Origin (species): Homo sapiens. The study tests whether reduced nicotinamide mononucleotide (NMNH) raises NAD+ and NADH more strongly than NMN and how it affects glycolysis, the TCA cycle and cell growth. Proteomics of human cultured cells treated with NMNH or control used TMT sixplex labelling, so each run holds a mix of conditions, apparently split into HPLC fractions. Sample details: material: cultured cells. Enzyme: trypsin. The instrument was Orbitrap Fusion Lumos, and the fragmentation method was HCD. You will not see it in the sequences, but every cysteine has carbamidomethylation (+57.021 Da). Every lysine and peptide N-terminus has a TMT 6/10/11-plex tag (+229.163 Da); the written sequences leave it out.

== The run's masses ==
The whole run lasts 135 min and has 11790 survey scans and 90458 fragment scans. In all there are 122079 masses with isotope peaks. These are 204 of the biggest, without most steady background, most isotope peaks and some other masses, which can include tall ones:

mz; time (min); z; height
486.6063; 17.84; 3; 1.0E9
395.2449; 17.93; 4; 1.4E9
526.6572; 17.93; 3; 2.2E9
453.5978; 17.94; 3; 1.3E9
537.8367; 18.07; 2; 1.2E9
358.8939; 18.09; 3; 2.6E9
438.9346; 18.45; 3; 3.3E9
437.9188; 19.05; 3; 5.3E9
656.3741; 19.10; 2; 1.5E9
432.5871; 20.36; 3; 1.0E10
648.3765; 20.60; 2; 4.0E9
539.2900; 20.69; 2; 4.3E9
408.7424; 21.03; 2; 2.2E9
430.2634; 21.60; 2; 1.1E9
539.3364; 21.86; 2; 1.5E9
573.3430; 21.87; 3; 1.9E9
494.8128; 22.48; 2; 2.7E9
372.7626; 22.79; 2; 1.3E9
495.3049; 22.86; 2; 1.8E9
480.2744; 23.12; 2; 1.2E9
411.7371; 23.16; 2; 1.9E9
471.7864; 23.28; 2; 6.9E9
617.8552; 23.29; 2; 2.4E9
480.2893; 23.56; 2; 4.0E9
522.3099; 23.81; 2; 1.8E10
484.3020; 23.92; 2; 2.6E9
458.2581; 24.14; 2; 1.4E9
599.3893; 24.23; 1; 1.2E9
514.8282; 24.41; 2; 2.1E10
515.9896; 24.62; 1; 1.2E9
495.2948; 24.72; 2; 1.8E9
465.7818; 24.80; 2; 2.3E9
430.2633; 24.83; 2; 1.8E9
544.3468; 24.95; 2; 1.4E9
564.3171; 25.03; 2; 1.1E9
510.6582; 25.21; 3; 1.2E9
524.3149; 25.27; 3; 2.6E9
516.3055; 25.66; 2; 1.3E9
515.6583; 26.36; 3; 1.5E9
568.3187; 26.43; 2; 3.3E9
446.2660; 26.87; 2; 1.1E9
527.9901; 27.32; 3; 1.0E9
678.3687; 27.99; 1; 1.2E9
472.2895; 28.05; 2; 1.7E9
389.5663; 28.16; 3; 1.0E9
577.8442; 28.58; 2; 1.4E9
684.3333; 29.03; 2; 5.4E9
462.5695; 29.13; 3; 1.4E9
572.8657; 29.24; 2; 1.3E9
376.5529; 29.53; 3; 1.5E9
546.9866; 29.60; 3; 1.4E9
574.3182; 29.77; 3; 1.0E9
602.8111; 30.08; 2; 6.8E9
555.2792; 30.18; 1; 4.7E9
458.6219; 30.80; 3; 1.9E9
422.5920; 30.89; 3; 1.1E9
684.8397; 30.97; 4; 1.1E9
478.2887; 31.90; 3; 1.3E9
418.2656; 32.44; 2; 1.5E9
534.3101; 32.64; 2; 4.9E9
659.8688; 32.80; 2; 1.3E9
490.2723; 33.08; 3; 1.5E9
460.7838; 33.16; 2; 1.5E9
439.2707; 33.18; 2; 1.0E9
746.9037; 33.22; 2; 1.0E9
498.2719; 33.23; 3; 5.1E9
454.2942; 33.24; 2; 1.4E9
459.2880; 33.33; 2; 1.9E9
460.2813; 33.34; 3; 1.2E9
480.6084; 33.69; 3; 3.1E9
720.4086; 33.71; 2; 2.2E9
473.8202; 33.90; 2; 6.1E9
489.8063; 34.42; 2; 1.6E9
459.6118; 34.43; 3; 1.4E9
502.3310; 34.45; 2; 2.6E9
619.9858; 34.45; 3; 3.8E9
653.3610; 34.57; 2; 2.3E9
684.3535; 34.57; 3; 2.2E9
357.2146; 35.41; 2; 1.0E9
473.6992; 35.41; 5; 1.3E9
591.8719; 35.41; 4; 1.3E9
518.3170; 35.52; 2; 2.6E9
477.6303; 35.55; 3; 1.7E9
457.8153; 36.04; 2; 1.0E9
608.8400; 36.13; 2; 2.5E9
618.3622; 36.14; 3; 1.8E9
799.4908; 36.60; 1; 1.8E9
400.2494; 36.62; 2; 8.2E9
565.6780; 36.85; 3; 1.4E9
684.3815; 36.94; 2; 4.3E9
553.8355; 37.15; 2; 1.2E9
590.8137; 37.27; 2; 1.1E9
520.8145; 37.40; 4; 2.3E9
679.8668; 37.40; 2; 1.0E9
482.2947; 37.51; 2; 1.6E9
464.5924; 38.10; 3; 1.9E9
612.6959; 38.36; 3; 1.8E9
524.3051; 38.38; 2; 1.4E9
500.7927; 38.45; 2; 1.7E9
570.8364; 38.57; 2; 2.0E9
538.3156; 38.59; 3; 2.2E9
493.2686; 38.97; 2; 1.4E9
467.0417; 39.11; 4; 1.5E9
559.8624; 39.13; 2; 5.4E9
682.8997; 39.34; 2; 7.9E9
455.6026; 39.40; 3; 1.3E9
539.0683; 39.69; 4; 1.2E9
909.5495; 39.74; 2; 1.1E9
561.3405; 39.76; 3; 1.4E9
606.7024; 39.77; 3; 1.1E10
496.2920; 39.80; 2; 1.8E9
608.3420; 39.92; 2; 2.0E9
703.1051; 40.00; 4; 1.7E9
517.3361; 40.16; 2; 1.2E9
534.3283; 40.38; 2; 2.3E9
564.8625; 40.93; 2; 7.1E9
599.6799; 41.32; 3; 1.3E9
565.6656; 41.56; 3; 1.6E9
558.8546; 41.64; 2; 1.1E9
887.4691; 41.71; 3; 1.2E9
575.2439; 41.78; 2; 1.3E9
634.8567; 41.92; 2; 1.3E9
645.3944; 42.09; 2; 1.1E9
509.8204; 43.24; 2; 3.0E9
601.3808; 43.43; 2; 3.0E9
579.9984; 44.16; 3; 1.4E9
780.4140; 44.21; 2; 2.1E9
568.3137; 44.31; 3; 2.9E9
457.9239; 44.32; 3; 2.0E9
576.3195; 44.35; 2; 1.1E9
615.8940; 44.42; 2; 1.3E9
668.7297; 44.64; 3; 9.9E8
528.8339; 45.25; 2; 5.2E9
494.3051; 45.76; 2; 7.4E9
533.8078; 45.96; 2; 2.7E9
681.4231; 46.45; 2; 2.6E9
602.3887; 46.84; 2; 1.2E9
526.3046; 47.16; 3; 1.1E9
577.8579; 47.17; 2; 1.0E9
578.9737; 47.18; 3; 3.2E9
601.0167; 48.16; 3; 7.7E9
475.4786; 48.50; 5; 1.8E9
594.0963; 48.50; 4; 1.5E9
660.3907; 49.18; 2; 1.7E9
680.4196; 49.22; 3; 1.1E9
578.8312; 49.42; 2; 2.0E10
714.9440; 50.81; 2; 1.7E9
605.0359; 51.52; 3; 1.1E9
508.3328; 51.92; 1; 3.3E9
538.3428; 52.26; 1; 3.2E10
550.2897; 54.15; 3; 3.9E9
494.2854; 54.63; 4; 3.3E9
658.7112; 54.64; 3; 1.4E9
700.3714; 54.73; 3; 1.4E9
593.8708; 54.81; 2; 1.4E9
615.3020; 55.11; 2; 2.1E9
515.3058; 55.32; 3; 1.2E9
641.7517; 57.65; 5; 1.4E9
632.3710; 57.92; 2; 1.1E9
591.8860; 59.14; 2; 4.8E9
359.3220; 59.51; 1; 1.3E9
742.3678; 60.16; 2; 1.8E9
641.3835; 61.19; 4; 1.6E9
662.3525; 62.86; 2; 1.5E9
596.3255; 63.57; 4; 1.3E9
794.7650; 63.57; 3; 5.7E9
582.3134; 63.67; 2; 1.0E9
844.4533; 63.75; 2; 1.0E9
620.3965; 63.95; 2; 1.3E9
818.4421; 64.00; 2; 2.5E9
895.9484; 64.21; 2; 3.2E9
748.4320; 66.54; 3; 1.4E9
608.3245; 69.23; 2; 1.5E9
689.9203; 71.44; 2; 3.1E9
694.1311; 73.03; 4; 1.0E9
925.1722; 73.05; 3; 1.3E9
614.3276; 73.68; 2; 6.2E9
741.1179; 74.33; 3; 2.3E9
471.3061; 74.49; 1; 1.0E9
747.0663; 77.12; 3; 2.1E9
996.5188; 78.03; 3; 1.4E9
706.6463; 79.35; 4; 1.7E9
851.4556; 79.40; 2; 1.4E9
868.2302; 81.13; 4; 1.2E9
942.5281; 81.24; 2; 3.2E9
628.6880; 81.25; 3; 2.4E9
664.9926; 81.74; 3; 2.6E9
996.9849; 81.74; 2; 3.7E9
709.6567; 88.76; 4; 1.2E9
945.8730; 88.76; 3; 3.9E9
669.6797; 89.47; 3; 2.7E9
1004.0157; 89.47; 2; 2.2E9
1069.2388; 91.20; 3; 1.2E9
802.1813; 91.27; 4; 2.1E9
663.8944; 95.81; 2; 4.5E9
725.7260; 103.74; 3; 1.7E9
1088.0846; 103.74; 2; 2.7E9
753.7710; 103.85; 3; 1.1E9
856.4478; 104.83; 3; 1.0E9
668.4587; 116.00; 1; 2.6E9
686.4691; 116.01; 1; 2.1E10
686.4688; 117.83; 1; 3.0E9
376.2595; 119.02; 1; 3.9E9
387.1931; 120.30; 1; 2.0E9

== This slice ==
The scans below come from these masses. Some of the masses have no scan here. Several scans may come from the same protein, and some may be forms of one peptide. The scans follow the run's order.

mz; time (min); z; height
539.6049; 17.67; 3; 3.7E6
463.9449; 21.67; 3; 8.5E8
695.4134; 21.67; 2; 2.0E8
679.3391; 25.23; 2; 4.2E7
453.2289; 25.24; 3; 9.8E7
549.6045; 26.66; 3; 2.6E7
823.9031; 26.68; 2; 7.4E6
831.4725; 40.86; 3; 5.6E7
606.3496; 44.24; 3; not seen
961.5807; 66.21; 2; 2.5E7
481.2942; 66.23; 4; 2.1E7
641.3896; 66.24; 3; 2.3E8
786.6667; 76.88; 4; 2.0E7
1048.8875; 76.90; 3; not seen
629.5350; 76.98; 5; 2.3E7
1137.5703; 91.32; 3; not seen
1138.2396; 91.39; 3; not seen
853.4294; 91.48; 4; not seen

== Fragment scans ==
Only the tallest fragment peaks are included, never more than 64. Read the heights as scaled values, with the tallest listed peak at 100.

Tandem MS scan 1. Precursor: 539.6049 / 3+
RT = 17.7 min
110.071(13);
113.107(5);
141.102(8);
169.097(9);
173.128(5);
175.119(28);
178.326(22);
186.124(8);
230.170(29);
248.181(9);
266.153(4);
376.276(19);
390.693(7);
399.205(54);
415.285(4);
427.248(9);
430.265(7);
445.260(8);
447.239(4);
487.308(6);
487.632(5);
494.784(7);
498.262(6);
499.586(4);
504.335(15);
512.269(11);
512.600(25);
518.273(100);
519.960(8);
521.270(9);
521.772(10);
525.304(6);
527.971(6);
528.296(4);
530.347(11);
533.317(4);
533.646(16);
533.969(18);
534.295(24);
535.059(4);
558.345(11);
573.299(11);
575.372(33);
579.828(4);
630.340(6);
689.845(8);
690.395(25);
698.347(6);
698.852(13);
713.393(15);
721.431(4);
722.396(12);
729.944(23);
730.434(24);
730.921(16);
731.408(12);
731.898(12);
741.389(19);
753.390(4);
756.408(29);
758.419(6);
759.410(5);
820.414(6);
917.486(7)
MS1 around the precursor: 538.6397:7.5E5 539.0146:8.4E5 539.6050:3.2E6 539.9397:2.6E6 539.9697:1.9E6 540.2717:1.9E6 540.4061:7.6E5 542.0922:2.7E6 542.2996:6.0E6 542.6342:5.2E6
Fragment ions: 175.12: y1, 266.15: y4^2, 399.21: y6^2, 445.26: b3, 558.35: b4, 820.41: b6, 390.69: y6-NH3^2, 427.25: b3-H2O, 756.41: b6-CH4SO, 530.35: a4, 518.27: prec-CH4SO^3, 110.07: imm. H, 230.17: cleaved tag
Putative peptide: SAGIM[+15.9949]DHEEARR
Confidence: about even, 55%
Source protein: Small ribosomal subunit protein uS8 (RPS15A, P62244), if the peptide is right

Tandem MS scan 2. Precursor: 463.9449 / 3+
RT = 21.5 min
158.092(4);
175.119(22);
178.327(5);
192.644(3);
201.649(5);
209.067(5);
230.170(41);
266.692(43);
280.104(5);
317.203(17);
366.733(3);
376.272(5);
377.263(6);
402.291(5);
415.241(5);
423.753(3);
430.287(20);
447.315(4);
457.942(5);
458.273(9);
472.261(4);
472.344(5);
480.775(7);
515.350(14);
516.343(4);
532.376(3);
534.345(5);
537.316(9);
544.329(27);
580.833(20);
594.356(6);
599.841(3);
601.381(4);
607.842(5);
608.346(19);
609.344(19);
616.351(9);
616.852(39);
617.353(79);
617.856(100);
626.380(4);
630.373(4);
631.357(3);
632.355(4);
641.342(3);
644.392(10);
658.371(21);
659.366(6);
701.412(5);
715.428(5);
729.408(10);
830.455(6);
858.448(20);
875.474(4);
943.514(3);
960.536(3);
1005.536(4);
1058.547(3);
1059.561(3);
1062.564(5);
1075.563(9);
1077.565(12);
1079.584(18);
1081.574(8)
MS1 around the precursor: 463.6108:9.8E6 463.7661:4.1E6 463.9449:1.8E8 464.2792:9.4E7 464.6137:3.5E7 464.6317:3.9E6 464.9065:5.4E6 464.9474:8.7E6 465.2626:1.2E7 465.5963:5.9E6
Fragment ions: 175.12: y1, 532.38: y2, 266.69: y2^2, 366.73: y4^2, 423.75: y5^2, 960.54: y6, 480.78: y6^2, 537.32: y7^2, 317.20: b1, 430.29: b2, 544.33: b3, 658.37: b4, 729.41: b5, 858.45: b6, 158.09: y1-NH3, 515.35: y2-NH3, 644.39: y3-NH3, 715.43: y4-NH3, 415.24: y5-NH3^2, 943.51: y6-NH3, 472.26: y6-NH3^2, 641.34: b4-NH3, 599.84: b7-NH3^2, 402.29: a2, 630.37: a4, 701.41: a5, 830.46: a6, 457.94: prec-H2O^3, 458.27: prec-NH3^3, 230.17: cleaved tag
Putative peptide: SINNAEKR
Confidence: almost certain, 99%
Source protein: Small ribosomal subunit protein uS8 (RPS15A, P62244)

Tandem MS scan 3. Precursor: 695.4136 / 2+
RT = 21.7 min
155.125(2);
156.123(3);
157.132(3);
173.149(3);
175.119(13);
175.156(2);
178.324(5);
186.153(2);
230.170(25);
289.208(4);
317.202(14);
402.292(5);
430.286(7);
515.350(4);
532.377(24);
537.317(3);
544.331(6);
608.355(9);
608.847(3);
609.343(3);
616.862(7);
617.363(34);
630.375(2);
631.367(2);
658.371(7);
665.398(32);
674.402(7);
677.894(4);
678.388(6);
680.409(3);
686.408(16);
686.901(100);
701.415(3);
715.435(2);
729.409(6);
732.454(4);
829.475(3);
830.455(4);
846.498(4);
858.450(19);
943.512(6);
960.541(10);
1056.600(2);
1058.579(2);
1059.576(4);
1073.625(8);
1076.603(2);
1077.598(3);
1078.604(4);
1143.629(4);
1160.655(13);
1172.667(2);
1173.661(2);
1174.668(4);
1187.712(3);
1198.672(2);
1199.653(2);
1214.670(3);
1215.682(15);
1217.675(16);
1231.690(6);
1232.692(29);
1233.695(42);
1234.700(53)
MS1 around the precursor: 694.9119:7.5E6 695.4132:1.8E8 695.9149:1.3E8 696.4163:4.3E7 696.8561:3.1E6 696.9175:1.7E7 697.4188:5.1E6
Same neutral mass as scan 2, in a different charge state and at about the same time. Recurring here: that scan's b3, b4, b5, b6, y1, y2, y6 and y7^2.
Fragment ions: 175.12: y1, 532.38: y2, 732.45: y4, 846.50: y5, 960.54: y6, 1073.63: y7, 537.32: y7^2, 317.20: b1, 430.29: b2, 544.33: b3, 658.37: b4, 729.41: b5, 858.45: b6, 608.36: b7^2, 515.35: y2-NH3, 715.44: y4-NH3, 829.48: y5-NH3, 943.51: y6-NH3, 1056.60: y7-NH3, 1198.67: b7-NH3, 289.21: a1, 402.29: a2, 630.38: a4, 701.42: a5, 830.46: a6, 686.41: prec-H2O^2, 686.90: prec-NH3^2, 230.17: cleaved tag
Putative peptide: SINNAEKR
Confidence: almost certain, 99%
Source protein: Small ribosomal subunit protein uS8 (RPS15A, P62244)

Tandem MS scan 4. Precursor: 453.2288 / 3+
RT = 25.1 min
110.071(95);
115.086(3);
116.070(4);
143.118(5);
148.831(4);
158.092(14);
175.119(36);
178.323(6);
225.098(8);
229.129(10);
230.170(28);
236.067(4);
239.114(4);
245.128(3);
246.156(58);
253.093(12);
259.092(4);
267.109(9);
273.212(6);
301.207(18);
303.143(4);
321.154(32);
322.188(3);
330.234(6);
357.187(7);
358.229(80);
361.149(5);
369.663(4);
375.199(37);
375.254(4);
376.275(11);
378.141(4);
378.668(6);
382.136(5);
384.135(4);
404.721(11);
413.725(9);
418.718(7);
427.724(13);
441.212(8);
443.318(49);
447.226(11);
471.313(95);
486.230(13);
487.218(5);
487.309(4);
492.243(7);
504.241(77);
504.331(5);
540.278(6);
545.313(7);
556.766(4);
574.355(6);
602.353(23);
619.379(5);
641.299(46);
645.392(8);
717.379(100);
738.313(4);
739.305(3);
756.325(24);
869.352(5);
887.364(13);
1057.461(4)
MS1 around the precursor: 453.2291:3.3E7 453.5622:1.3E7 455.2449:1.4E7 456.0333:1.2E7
Fragment ions: 175.12: y1, 246.16: y2, 375.20: y3, 504.24: y4, 641.30: y5, 321.15: y5^2, 756.33: y6, 378.67: y6^2, 887.36: y7, 301.21: b1, 358.23: b2, 471.31: b3, 602.35: b4, 717.38: b5, 427.72: b6^2, 492.24: b7^2, 556.77: b8^2, 158.09: y1-NH3, 229.13: y2-NH3, 357.19: y3-H2O, 486.23: y4-H2O, 487.22: y4-NH3, 738.31: y6-H2O, 739.31: y6-NH3, 369.66: y6-H2O^2, 869.35: y7-H2O, 418.72: b6-H2O^2, 273.21: a1, 330.23: a2, 443.32: a3, 574.36: a4, 447.23: prec-H2O^3, 225.10: internal DH-CO, 239.11: internal HE-CO, 253.09: internal DH, 259.09: internal EE, 267.11: internal HE, 382.14: internal DHE, 384.14: internal MDH, 110.07: imm. H, 230.17: cleaved tag
Putative peptide: AGIMDHEEAR
Confidence: almost certain, 99%
Source protein: Small ribosomal subunit protein uS8 (RPS15A, P62244)

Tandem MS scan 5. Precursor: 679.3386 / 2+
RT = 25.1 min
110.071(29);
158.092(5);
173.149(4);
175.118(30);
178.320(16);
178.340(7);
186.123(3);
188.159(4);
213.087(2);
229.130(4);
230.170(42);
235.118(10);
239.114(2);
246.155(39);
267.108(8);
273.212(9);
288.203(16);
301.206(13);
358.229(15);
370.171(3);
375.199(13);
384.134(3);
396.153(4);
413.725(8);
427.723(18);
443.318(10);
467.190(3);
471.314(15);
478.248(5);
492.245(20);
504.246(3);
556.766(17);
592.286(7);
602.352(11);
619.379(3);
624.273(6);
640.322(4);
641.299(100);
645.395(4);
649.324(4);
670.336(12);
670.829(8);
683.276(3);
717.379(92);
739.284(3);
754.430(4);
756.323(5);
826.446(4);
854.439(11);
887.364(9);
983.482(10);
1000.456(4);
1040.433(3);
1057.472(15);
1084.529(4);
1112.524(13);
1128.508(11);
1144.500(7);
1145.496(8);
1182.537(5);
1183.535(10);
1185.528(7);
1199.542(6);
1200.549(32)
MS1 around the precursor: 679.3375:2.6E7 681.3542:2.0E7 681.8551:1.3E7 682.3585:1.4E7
The same neutral mass as scan 4, in a different charge state and at about the same time. Shared peaks include that scan's b8^2, y1, y2, y3, y4, y5, y6 and y7.
Fragment ions: 175.12: y1, 246.16: y2, 375.20: y3, 504.25: y4, 641.30: y5, 756.32: y6, 887.36: y7, 1000.46: y8, 1057.47: y9, 301.21: b1, 358.23: b2, 471.31: b3, 602.35: b4, 717.38: b5, 854.44: b6, 427.72: b6^2, 983.48: b7, 492.25: b7^2, 1112.52: b8, 556.77: b8^2, 592.29: b9^2, 158.09: y1-NH3, 229.13: y2-NH3, 624.27: y5-NH3, 273.21: a1, 443.32: a3, 826.45: a6, 1084.53: a8, 670.34: prec-H2O^2, 670.83: prec-NH3^2, 239.11: internal HE-CO, 267.11: internal HE, 384.13: internal MDH, 396.15: internal HEE, 467.19: internal HEEA, 110.07: imm. H, 230.17: cleaved tag
Putative peptide: AGIMDHEEAR
Confidence: almost certain, 99%
Source protein: Small ribosomal subunit protein uS8 (RPS15A, P62244)

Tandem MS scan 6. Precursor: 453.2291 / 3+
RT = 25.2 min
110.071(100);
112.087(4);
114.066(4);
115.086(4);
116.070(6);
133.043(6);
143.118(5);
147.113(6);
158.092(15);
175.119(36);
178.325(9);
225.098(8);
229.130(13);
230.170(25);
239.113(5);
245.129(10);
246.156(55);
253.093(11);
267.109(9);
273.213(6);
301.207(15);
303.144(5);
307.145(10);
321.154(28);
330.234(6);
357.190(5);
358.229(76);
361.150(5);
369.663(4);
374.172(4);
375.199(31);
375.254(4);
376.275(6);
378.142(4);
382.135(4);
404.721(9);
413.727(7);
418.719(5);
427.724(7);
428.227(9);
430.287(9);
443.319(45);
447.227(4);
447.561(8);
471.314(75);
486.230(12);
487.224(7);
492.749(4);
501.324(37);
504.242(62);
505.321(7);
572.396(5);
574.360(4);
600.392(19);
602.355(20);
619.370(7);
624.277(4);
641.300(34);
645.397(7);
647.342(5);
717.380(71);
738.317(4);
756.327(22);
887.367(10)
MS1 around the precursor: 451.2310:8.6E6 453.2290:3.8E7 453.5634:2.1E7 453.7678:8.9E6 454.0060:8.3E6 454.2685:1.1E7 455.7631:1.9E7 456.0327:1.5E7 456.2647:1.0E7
The same precursor as scan 4 and at about the same time. Recurring here: that scan's y1, y2, y3, y4, y5, y5^2, y6 and y7.
Fragment ions: 175.12: y1, 246.16: y2, 375.20: y3, 504.24: y4, 641.30: y5, 321.15: y5^2, 756.33: y6, 887.37: y7, 301.21: b1, 358.23: b2, 471.31: b3, 602.36: b4, 717.38: b5, 427.72: b6^2, 158.09: y1-NH3, 229.13: y2-NH3, 357.19: y3-H2O, 486.23: y4-H2O, 624.28: y5-NH3, 738.32: y6-H2O, 369.66: y6-H2O^2, 418.72: b6-H2O^2, 273.21: a1, 330.23: a2, 443.32: a3, 574.36: a4, 447.23: prec-H2O^3, 225.10: internal DH-CO, 239.11: internal HE-CO, 253.09: internal DH, 267.11: internal HE, 382.14: internal DHE, 110.07: imm. H, 112.09: imm. R-NH3, 230.17: cleaved tag
Putative peptide: AGIMDHEEAR
Confidence: almost certain, 99%
Source protein: Small ribosomal subunit protein uS8 (RPS15A, P62244)

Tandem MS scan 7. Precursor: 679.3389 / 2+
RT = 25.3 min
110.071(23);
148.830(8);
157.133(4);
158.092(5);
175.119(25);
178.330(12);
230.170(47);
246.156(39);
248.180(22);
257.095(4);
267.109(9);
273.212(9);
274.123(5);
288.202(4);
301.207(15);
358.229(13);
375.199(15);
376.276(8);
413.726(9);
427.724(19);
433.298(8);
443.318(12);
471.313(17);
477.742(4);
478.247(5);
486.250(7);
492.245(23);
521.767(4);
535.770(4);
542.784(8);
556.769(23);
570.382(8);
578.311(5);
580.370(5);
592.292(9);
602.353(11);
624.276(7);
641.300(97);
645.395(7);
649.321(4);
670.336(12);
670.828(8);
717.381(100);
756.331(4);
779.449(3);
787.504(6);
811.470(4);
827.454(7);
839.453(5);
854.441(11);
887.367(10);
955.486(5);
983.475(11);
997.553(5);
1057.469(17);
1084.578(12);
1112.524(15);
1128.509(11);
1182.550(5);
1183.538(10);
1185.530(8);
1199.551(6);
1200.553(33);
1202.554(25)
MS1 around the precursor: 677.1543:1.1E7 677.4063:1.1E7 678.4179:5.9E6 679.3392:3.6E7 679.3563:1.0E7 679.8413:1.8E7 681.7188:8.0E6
The same precursor as scan 5 and at about the same time. The peaks in common include scan 5's b8^2, y1, y2, y3, y5, y6, y7 and y9.
Fragment ions: 175.12: y1, 246.16: y2, 375.20: y3, 641.30: y5, 756.33: y6, 887.37: y7, 1057.47: y9, 301.21: b1, 358.23: b2, 471.31: b3, 602.35: b4, 717.38: b5, 854.44: b6, 427.72: b6^2, 983.48: b7, 492.25: b7^2, 1112.52: b8, 556.77: b8^2, 158.09: y1-NH3, 624.28: y5-NH3, 273.21: a1, 443.32: a3, 955.49: a7, 670.34: prec-H2O^2, 670.83: prec-NH3^2, 267.11: internal HE, 110.07: imm. H, 230.17: cleaved tag
Putative peptide: AGIMDHEEAR
Confidence: almost certain, 99%
Source protein: Small ribosomal subunit protein uS8 (RPS15A, P62244)

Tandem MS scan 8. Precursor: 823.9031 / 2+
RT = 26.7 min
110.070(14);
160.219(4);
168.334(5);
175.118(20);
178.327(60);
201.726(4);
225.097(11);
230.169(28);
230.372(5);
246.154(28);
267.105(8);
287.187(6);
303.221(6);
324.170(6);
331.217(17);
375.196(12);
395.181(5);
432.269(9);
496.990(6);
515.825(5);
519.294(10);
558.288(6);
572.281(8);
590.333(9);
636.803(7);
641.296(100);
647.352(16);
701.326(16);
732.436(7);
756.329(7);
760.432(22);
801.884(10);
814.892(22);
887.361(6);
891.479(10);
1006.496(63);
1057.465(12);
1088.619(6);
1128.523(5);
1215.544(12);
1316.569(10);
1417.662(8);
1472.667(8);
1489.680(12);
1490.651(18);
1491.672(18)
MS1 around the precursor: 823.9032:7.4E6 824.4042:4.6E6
Relative to scan 6, this peptide measures about 289.13 Da heavier. Shared peaks include that scan's y1, y2, y3, y5, y6 and y7. Moved by the same mass: that scan's b1 to 590.33 (b4 here), b2 to 647.35 (b5 here), b3 to 760.43 (b6 here), b4 to 891.48 (b7 here), b5 to 1006.50 (b8 here).
Fragment ions: 175.12: y1, 246.15: y2, 375.20: y3, 641.30: y5, 756.33: y6, 887.36: y7, 1057.47: y9, 1215.54: y11, 1316.57: y12, 331.22: b1, 432.27: b2, 519.29: b3, 590.33: b4, 647.35: b5, 760.43: b6, 891.48: b7, 1006.50: b8, 572.28: b9^2, 636.80: b10^2, 701.33: b11^2, 1472.67: b12, 303.22: a1, 732.44: a6, 814.89: prec-H2O^2, 267.11: internal HE, 110.07: imm. H, 230.17: cleaved tag
Putative peptide: TTSAGIMDHEEAR
Confidence: almost certain, 99%
Source protein: Small ribosomal subunit protein uS8 (RPS15A, P62244)

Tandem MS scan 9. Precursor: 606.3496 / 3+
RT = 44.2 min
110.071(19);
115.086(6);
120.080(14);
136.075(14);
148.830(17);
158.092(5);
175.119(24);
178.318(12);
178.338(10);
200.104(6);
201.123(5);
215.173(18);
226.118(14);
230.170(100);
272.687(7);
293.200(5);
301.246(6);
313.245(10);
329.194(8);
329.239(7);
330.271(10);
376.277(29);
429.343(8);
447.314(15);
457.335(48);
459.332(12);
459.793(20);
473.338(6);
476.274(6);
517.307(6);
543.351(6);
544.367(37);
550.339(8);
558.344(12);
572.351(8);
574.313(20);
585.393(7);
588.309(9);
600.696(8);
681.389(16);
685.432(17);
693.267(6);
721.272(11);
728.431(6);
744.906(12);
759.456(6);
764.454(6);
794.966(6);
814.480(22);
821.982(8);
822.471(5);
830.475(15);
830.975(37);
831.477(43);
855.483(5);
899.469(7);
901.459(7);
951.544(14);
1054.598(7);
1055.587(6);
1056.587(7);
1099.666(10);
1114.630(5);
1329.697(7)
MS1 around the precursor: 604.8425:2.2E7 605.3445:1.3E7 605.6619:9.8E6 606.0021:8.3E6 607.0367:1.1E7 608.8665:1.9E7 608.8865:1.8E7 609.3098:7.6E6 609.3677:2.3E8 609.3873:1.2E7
Fragment ions: 175.12: y1, 459.79: y5^2, 517.31: y6^2, 744.91: y11^2, 329.24: b1, 558.34: b4, 899.47: b7, 158.09: y1-NH3, 1329.70: y9-NH3, 301.25: a1, 230.17: cleaved tag
Putative peptide: VAASPEDIKLCR
Confidence: highly likely, 90%
Source protein: Small ribosomal subunit protein mS27 (MRPS27, Q92552)

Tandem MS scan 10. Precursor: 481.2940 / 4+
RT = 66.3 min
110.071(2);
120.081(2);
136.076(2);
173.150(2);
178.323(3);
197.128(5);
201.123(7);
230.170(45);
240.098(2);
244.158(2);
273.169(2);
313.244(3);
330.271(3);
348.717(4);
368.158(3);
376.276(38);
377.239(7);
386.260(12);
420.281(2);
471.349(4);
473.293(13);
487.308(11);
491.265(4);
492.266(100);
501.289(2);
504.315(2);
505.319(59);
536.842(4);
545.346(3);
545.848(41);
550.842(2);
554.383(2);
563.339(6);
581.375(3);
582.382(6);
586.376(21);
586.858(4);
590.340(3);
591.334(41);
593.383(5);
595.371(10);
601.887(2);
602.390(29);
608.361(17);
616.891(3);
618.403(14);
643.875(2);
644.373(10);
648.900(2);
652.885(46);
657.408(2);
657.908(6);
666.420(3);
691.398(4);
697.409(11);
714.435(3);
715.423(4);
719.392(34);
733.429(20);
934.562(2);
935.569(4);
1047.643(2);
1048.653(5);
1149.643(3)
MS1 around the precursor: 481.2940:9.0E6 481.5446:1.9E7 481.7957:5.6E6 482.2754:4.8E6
Fragment ions: 376.28: y1, 505.32: y2, 618.40: y3, 733.43: y4, 545.85: y5^2, 602.39: y6^2, 666.42: y7^2, 377.24: b1, 492.27: b2, 591.33: b3, 719.39: b4, 595.37: b6^2, 652.89: b7^2, 487.31: y2-H2O, 244.16: y2-H2O^2, 715.42: y4-H2O, 536.84: y5-H2O^2, 593.38: y6-H2O^2, 657.41: y7-H2O^2, 657.91: y7-NH3^2, 586.86: b6-NH3^2, 643.88: b7-H2O^2, 644.37: b7-NH3^2, 563.34: a3, 691.40: a4, 471.35: internal LK, 473.29: internal KD, 586.38: internal LKD, 714.44: internal QLKD, 120.08: imm. F, 230.17: cleaved tag
Putative peptide: FDVQLKDLEK
Confidence: almost certain, 99%
Source protein: Small ribosomal subunit protein uS8 (RPS15A, P62244)

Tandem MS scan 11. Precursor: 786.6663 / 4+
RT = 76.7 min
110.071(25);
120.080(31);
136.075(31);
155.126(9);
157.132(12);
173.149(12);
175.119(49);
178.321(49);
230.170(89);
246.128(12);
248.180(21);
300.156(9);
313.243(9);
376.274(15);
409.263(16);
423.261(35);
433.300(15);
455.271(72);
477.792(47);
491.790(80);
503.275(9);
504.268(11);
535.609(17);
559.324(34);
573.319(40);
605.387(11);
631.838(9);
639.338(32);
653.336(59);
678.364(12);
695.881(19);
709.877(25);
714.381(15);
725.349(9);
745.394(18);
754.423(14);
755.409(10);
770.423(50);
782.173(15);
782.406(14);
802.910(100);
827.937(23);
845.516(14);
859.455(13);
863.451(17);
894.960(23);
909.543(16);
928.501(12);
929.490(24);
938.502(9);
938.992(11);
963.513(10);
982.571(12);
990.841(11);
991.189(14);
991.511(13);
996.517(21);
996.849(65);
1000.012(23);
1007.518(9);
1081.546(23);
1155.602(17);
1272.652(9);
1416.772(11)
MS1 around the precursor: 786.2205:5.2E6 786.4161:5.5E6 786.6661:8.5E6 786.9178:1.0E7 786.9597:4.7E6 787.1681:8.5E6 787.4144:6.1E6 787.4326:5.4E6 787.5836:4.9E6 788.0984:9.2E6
Fragment ions: 175.12: y1, 909.54: y5, 455.27: y5^2, 1155.60: y7, 678.36: y9^2, 770.42: y11^2, 827.94: y12^2, 863.45: y13^2, 1000.01: y15^2, 1081.55: y16^2, 845.52: b3, 423.26: b3^2, 982.57: b4, 491.79: b4^2, 573.32: b5^2, 653.34: b6^2, 709.88: b7^2, 745.39: b8^2, 802.91: b9^2, 535.61: b9^3, 859.46: b10^2, 504.27: y6-NH3^2, 929.49: b12-H2O^2, 782.17: prec-H2O^4, 782.41: prec-NH3^4, 300.16: internal LAD, 110.07: imm. H, 120.08: imm. F, 136.08: imm. Y, 230.17: cleaved tag
Putative peptide: EKEHYCLADLASLMDKTFER
Confidence: almost certain, 99%
Source protein: Small ribosomal subunit protein mS27 (MRPS27, Q92552)

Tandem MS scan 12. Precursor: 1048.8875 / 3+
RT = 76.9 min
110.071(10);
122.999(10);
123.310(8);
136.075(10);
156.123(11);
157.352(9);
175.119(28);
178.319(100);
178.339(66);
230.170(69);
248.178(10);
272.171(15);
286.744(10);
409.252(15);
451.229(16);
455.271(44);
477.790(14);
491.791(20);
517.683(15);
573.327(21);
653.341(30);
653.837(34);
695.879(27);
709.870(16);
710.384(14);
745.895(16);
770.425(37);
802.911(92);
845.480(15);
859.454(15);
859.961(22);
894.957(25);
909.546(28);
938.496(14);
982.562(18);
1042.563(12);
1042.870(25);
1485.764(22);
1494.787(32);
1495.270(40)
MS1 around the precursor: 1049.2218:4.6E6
Fragment ions: 175.12: y1, 451.23: y3, 909.55: y5, 455.27: y5^2, 770.43: y11^2, 982.56: b4, 491.79: b4^2, 573.33: b5^2, 653.34: b6^2, 709.87: b7^2, 802.91: b9^2, 859.45: b10^2, 894.96: b11^2, 938.50: b12^2, 1042.56: prec-H2O^3, 1042.87: prec-NH3^3, 110.07: imm. H, 136.08: imm. Y, 230.17: cleaved tag, 653.84: b6^2 isotope, 859.96: b10^2 isotope
Putative peptide: EKEHYCLADLASLMDKTFER via the M+1 peak
Confidence: almost certain, 99%
Source protein: Small ribosomal subunit protein mS27 (MRPS27, Q92552)

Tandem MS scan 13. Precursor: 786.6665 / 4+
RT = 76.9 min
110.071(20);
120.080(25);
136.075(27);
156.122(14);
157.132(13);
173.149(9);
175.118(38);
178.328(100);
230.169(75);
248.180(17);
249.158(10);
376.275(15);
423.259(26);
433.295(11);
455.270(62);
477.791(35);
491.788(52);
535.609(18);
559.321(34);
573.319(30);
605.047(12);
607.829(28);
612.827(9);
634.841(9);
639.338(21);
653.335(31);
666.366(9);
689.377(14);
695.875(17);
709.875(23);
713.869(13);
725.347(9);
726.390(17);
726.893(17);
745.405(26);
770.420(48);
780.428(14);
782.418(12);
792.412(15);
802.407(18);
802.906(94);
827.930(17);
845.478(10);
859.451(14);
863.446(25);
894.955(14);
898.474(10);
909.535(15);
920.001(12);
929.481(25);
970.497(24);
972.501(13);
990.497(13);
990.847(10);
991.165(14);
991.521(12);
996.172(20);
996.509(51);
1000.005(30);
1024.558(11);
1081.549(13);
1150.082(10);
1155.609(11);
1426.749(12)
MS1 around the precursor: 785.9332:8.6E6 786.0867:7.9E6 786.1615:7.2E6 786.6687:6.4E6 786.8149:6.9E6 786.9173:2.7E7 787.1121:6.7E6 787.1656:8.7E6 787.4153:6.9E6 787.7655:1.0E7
The same precursor as scan 11 and at about the same time. The peaks in common include that scan's y5, y5^2, y7, y11^2, y12^2, y13^2, y15^2 and y16^2.
Fragment ions: 175.12: y1, 909.54: y5, 455.27: y5^2, 1024.56: y6, 1155.61: y7, 634.84: y8^2, 1426.75: y10, 713.87: y10^2, 770.42: y11^2, 827.93: y12^2, 863.45: y13^2, 920.00: y14^2, 1000.01: y15^2, 1081.55: y16^2, 1150.08: y17^2, 423.26: b3^2, 491.79: b4^2, 573.32: b5^2, 653.34: b6^2, 709.88: b7^2, 745.41: b8^2, 802.91: b9^2, 535.61: b9^3, 859.45: b10^2, 894.96: b11^2, 898.47: b17^3, 990.50: b19^3, 929.48: b12-H2O^2, 782.42: prec-NH3^4, 110.07: imm. H, 120.08: imm. F, 136.08: imm. Y, 230.17: cleaved tag
Putative peptide: EKEHYCLADLASLMDKTFER
Confidence: almost certain, 99%
Source protein: Small ribosomal subunit protein mS27 (MRPS27, Q92552)

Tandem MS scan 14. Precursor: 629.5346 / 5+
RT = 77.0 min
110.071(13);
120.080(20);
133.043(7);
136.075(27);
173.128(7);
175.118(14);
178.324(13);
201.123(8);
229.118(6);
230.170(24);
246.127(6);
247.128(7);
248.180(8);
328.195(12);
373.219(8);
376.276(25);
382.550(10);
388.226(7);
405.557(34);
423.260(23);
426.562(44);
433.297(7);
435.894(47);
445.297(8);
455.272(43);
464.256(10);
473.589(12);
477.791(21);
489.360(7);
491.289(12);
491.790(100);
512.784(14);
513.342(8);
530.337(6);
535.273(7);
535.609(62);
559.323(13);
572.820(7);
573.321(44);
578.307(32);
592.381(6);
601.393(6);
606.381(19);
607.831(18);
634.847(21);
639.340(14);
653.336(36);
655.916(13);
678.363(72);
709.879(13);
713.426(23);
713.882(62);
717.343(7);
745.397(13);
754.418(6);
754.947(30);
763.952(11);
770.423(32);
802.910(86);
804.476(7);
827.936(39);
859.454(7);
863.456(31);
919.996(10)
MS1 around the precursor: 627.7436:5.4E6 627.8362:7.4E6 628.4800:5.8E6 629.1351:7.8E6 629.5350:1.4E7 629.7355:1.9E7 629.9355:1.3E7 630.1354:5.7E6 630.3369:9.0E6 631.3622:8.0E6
Same neutral mass as scan 13, at another charge and at about the same time. The peaks in common include scan 13's y1, y5^2, y8^2, y10^2, y11^2, y12^2, y13^2 and y14^2.
Fragment ions: 175.12: y1, 455.27: y5^2, 512.78: y6^2, 578.31: y7^2, 634.85: y8^2, 678.36: y9^2, 713.88: y10^2, 770.42: y11^2, 827.94: y12^2, 863.46: y13^2, 920.00: y14^2, 423.26: b3^2, 491.79: b4^2, 328.20: b4^3, 573.32: b5^2, 382.55: b5^3, 653.34: b6^2, 435.89: b6^3, 709.88: b7^2, 473.59: b7^3, 745.40: b8^2, 802.91: b9^2, 535.61: b9^3, 859.45: b10^2, 173.13: internal SL-CO, 201.12: internal SL, 229.12: internal DL, 606.38: internal KTF, 110.07: imm. H, 120.08: imm. F, 133.04: imm. C(cam), 136.08: imm. Y, 230.17: cleaved tag
Putative peptide: EKEHYCLADLASLMDKTFER
Confidence: almost certain, 99%
Source protein: Small ribosomal subunit protein mS27 (MRPS27, Q92552)

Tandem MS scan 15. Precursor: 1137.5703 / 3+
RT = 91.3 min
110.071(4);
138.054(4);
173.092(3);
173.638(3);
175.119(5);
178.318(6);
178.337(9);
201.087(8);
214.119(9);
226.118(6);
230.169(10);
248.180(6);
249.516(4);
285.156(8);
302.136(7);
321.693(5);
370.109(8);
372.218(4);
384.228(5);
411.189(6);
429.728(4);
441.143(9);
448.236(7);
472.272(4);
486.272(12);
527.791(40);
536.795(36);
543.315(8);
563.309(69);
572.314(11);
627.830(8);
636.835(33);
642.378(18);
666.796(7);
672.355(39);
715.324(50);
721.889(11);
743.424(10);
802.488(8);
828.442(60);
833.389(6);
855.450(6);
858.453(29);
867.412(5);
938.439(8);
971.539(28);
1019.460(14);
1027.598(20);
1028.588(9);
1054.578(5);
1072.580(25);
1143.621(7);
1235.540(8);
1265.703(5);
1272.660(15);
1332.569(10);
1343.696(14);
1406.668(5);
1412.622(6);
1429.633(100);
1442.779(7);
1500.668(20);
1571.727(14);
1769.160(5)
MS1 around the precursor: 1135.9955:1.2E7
Fragment ions: 175.12: y1, 448.24: y3, 833.39: y7, 1019.46: y9, 1235.54: y11, 1332.57: y12, 666.80: y12^2, 1429.63: y13, 715.32: y13^2, 1500.67: y14, 1571.73: y15, 472.27: b2, 543.32: b3, 642.38: b4, 743.42: b5, 858.45: b6, 971.54: b7, 1072.58: b8, 1143.62: b9, 1272.66: b10, 1343.70: b11, 1442.78: b12, 1412.62: y13-NH3, 1054.58: b8-H2O, 173.09: internal TA, 201.09: internal AE, 214.12: internal VN, 285.16: internal NAV, 302.14: internal TAE, 411.19: internal PPSE, 230.17: cleaved tag
Putative peptide: QNAVTDLTAEAVNVAIAAPPSEGEANAELCR
Confidence: almost certain, 99%
Source protein: UPF0235 protein C15orf40 (C15orf40, Q8WUR7)

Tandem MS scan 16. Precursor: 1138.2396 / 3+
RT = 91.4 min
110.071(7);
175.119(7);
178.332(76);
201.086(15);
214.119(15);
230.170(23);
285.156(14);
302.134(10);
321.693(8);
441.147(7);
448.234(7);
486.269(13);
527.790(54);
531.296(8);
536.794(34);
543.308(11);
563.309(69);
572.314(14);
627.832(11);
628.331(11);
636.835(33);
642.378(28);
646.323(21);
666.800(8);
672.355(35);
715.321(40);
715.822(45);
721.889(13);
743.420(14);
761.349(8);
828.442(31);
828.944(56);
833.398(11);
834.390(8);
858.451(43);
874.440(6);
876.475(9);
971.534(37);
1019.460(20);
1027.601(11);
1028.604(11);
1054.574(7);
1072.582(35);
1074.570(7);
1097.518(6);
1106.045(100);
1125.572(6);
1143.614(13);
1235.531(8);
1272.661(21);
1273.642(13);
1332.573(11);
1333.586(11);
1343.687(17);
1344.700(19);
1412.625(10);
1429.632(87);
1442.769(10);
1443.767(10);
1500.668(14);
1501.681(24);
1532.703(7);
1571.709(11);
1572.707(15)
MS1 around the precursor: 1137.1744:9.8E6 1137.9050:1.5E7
Fragment ions: 175.12: y1, 448.23: y3, 833.40: y7, 1019.46: y9, 1235.53: y11, 1332.57: y12, 666.80: y12^2, 1429.63: y13, 715.32: y13^2, 1500.67: y14, 1571.71: y15, 543.31: b3, 642.38: b4, 743.42: b5, 858.45: b6, 971.53: b7, 1072.58: b8, 1143.61: b9, 1272.66: b10, 1343.69: b11, 1442.77: b12, 1412.63: y13-NH3, 834.39: y16-NH3^2, 1054.57: b8-H2O, 285.16: internal NAV, 302.13: internal TAE, 230.17: cleaved tag, 715.82: y13^2 isotope, 1333.59: y12 isotope, 1344.70: b11 isotope, 1443.77: b12 isotope, 1501.68: y14 isotope, 1572.71: y15 isotope
Putative peptide: QNAVTDLTAEAVNVAIAAPPSEGEANAELCR via the M+2 peak
Confidence: almost certain, 98%
Source protein: UPF0235 protein C15orf40 (C15orf40, Q8WUR7)

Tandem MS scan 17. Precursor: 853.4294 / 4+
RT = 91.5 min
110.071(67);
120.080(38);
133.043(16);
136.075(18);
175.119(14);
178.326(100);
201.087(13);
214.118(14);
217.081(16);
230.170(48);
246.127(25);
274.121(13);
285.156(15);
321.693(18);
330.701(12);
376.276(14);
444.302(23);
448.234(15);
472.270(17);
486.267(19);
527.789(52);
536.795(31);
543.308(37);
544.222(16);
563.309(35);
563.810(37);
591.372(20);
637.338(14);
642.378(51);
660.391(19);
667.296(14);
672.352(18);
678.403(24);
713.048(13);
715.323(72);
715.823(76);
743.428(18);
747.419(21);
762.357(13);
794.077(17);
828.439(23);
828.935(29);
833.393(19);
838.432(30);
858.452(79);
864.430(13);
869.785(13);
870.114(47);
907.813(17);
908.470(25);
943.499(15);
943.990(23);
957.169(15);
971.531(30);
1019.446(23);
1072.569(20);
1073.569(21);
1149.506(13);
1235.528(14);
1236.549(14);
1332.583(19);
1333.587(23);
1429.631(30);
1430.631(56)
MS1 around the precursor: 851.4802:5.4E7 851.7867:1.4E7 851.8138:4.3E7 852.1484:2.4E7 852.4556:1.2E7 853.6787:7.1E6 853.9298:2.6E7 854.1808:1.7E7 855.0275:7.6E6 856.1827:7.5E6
Same neutral mass as scan 15, in a different charge state and at about the same time. Recurring here: scan 15's y1, y3, y7, y9, y11, y12, y13 and y13^2.
Fragment ions: 175.12: y1, 448.23: y3, 762.36: y6, 833.39: y7, 1019.45: y9, 1235.53: y11, 1332.58: y12, 1429.63: y13, 715.32: y13^2, 472.27: b2, 543.31: b3, 642.38: b4, 743.43: b5, 858.45: b6, 971.53: b7, 1072.57: b8, 285.16: internal NAV, 133.04: imm. C(cam), 230.17: cleaved tag, 715.82: y13^2 isotope, 1073.57: b8 isotope, 1333.59: y12 isotope
Putative peptide: QNAVTDLTAEAVNVAIAAPPSEGEANAELCR
Confidence: almost certain, 99%
Source protein: UPF0235 protein C15orf40 (C15orf40, Q8WUR7)

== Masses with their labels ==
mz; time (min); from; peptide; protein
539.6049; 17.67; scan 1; SAGIM[+15.9949]DHEEARR (uncertain); RPS15A, if the peptide is right
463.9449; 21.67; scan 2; SINNAEKR; RPS15A
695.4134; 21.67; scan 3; SINNAEKR; RPS15A
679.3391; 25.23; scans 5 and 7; AGIMDHEEAR; RPS15A
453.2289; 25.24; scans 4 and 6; AGIMDHEEAR; RPS15A
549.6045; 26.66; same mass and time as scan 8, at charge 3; TTSAGIMDHEEAR; RPS15A
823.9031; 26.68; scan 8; TTSAGIMDHEEAR; RPS15A
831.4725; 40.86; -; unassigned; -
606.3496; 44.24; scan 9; VAASPEDIKLCR; MRPS27
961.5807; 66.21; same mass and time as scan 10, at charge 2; FDVQLKDLEK; RPS15A
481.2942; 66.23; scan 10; FDVQLKDLEK; RPS15A
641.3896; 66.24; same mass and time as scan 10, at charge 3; FDVQLKDLEK; RPS15A
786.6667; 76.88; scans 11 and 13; EKEHYCLADLASLMDKTFER; MRPS27
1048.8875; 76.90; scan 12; EKEHYCLADLASLMDKTFER via the M+1 peak; MRPS27
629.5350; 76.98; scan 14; EKEHYCLADLASLMDKTFER; MRPS27
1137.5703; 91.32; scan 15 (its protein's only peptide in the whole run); QNAVTDLTAEAVNVAIAAPPSEGEANAELCR; C15orf40 (rests on one peptide)
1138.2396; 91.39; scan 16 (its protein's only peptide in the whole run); QNAVTDLTAEAVNVAIAAPPSEGEANAELCR via the M+2 peak; C15orf40 (rests on one peptide)
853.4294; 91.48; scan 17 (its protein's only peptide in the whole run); QNAVTDLTAEAVNVAIAAPPSEGEANAELCR; C15orf40 (rests on one peptide)

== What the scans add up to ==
- Scans 2, 3, 4, 5, 6, 7, 8 and 10: 4 peptides of Small ribosomal subunit protein uS8 (RPS15A, P62244). These scans cover residues 13-20, 79-88 and 105-117 of its 130 residues. Scan 1 may belong here too.
- Scans 9, 11, 12, 13 and 14: 2 peptides of Small ribosomal subunit protein mS27 (MRPS27, Q92552). These scans cover residues 44-63 and 266-277 of its 414 residues.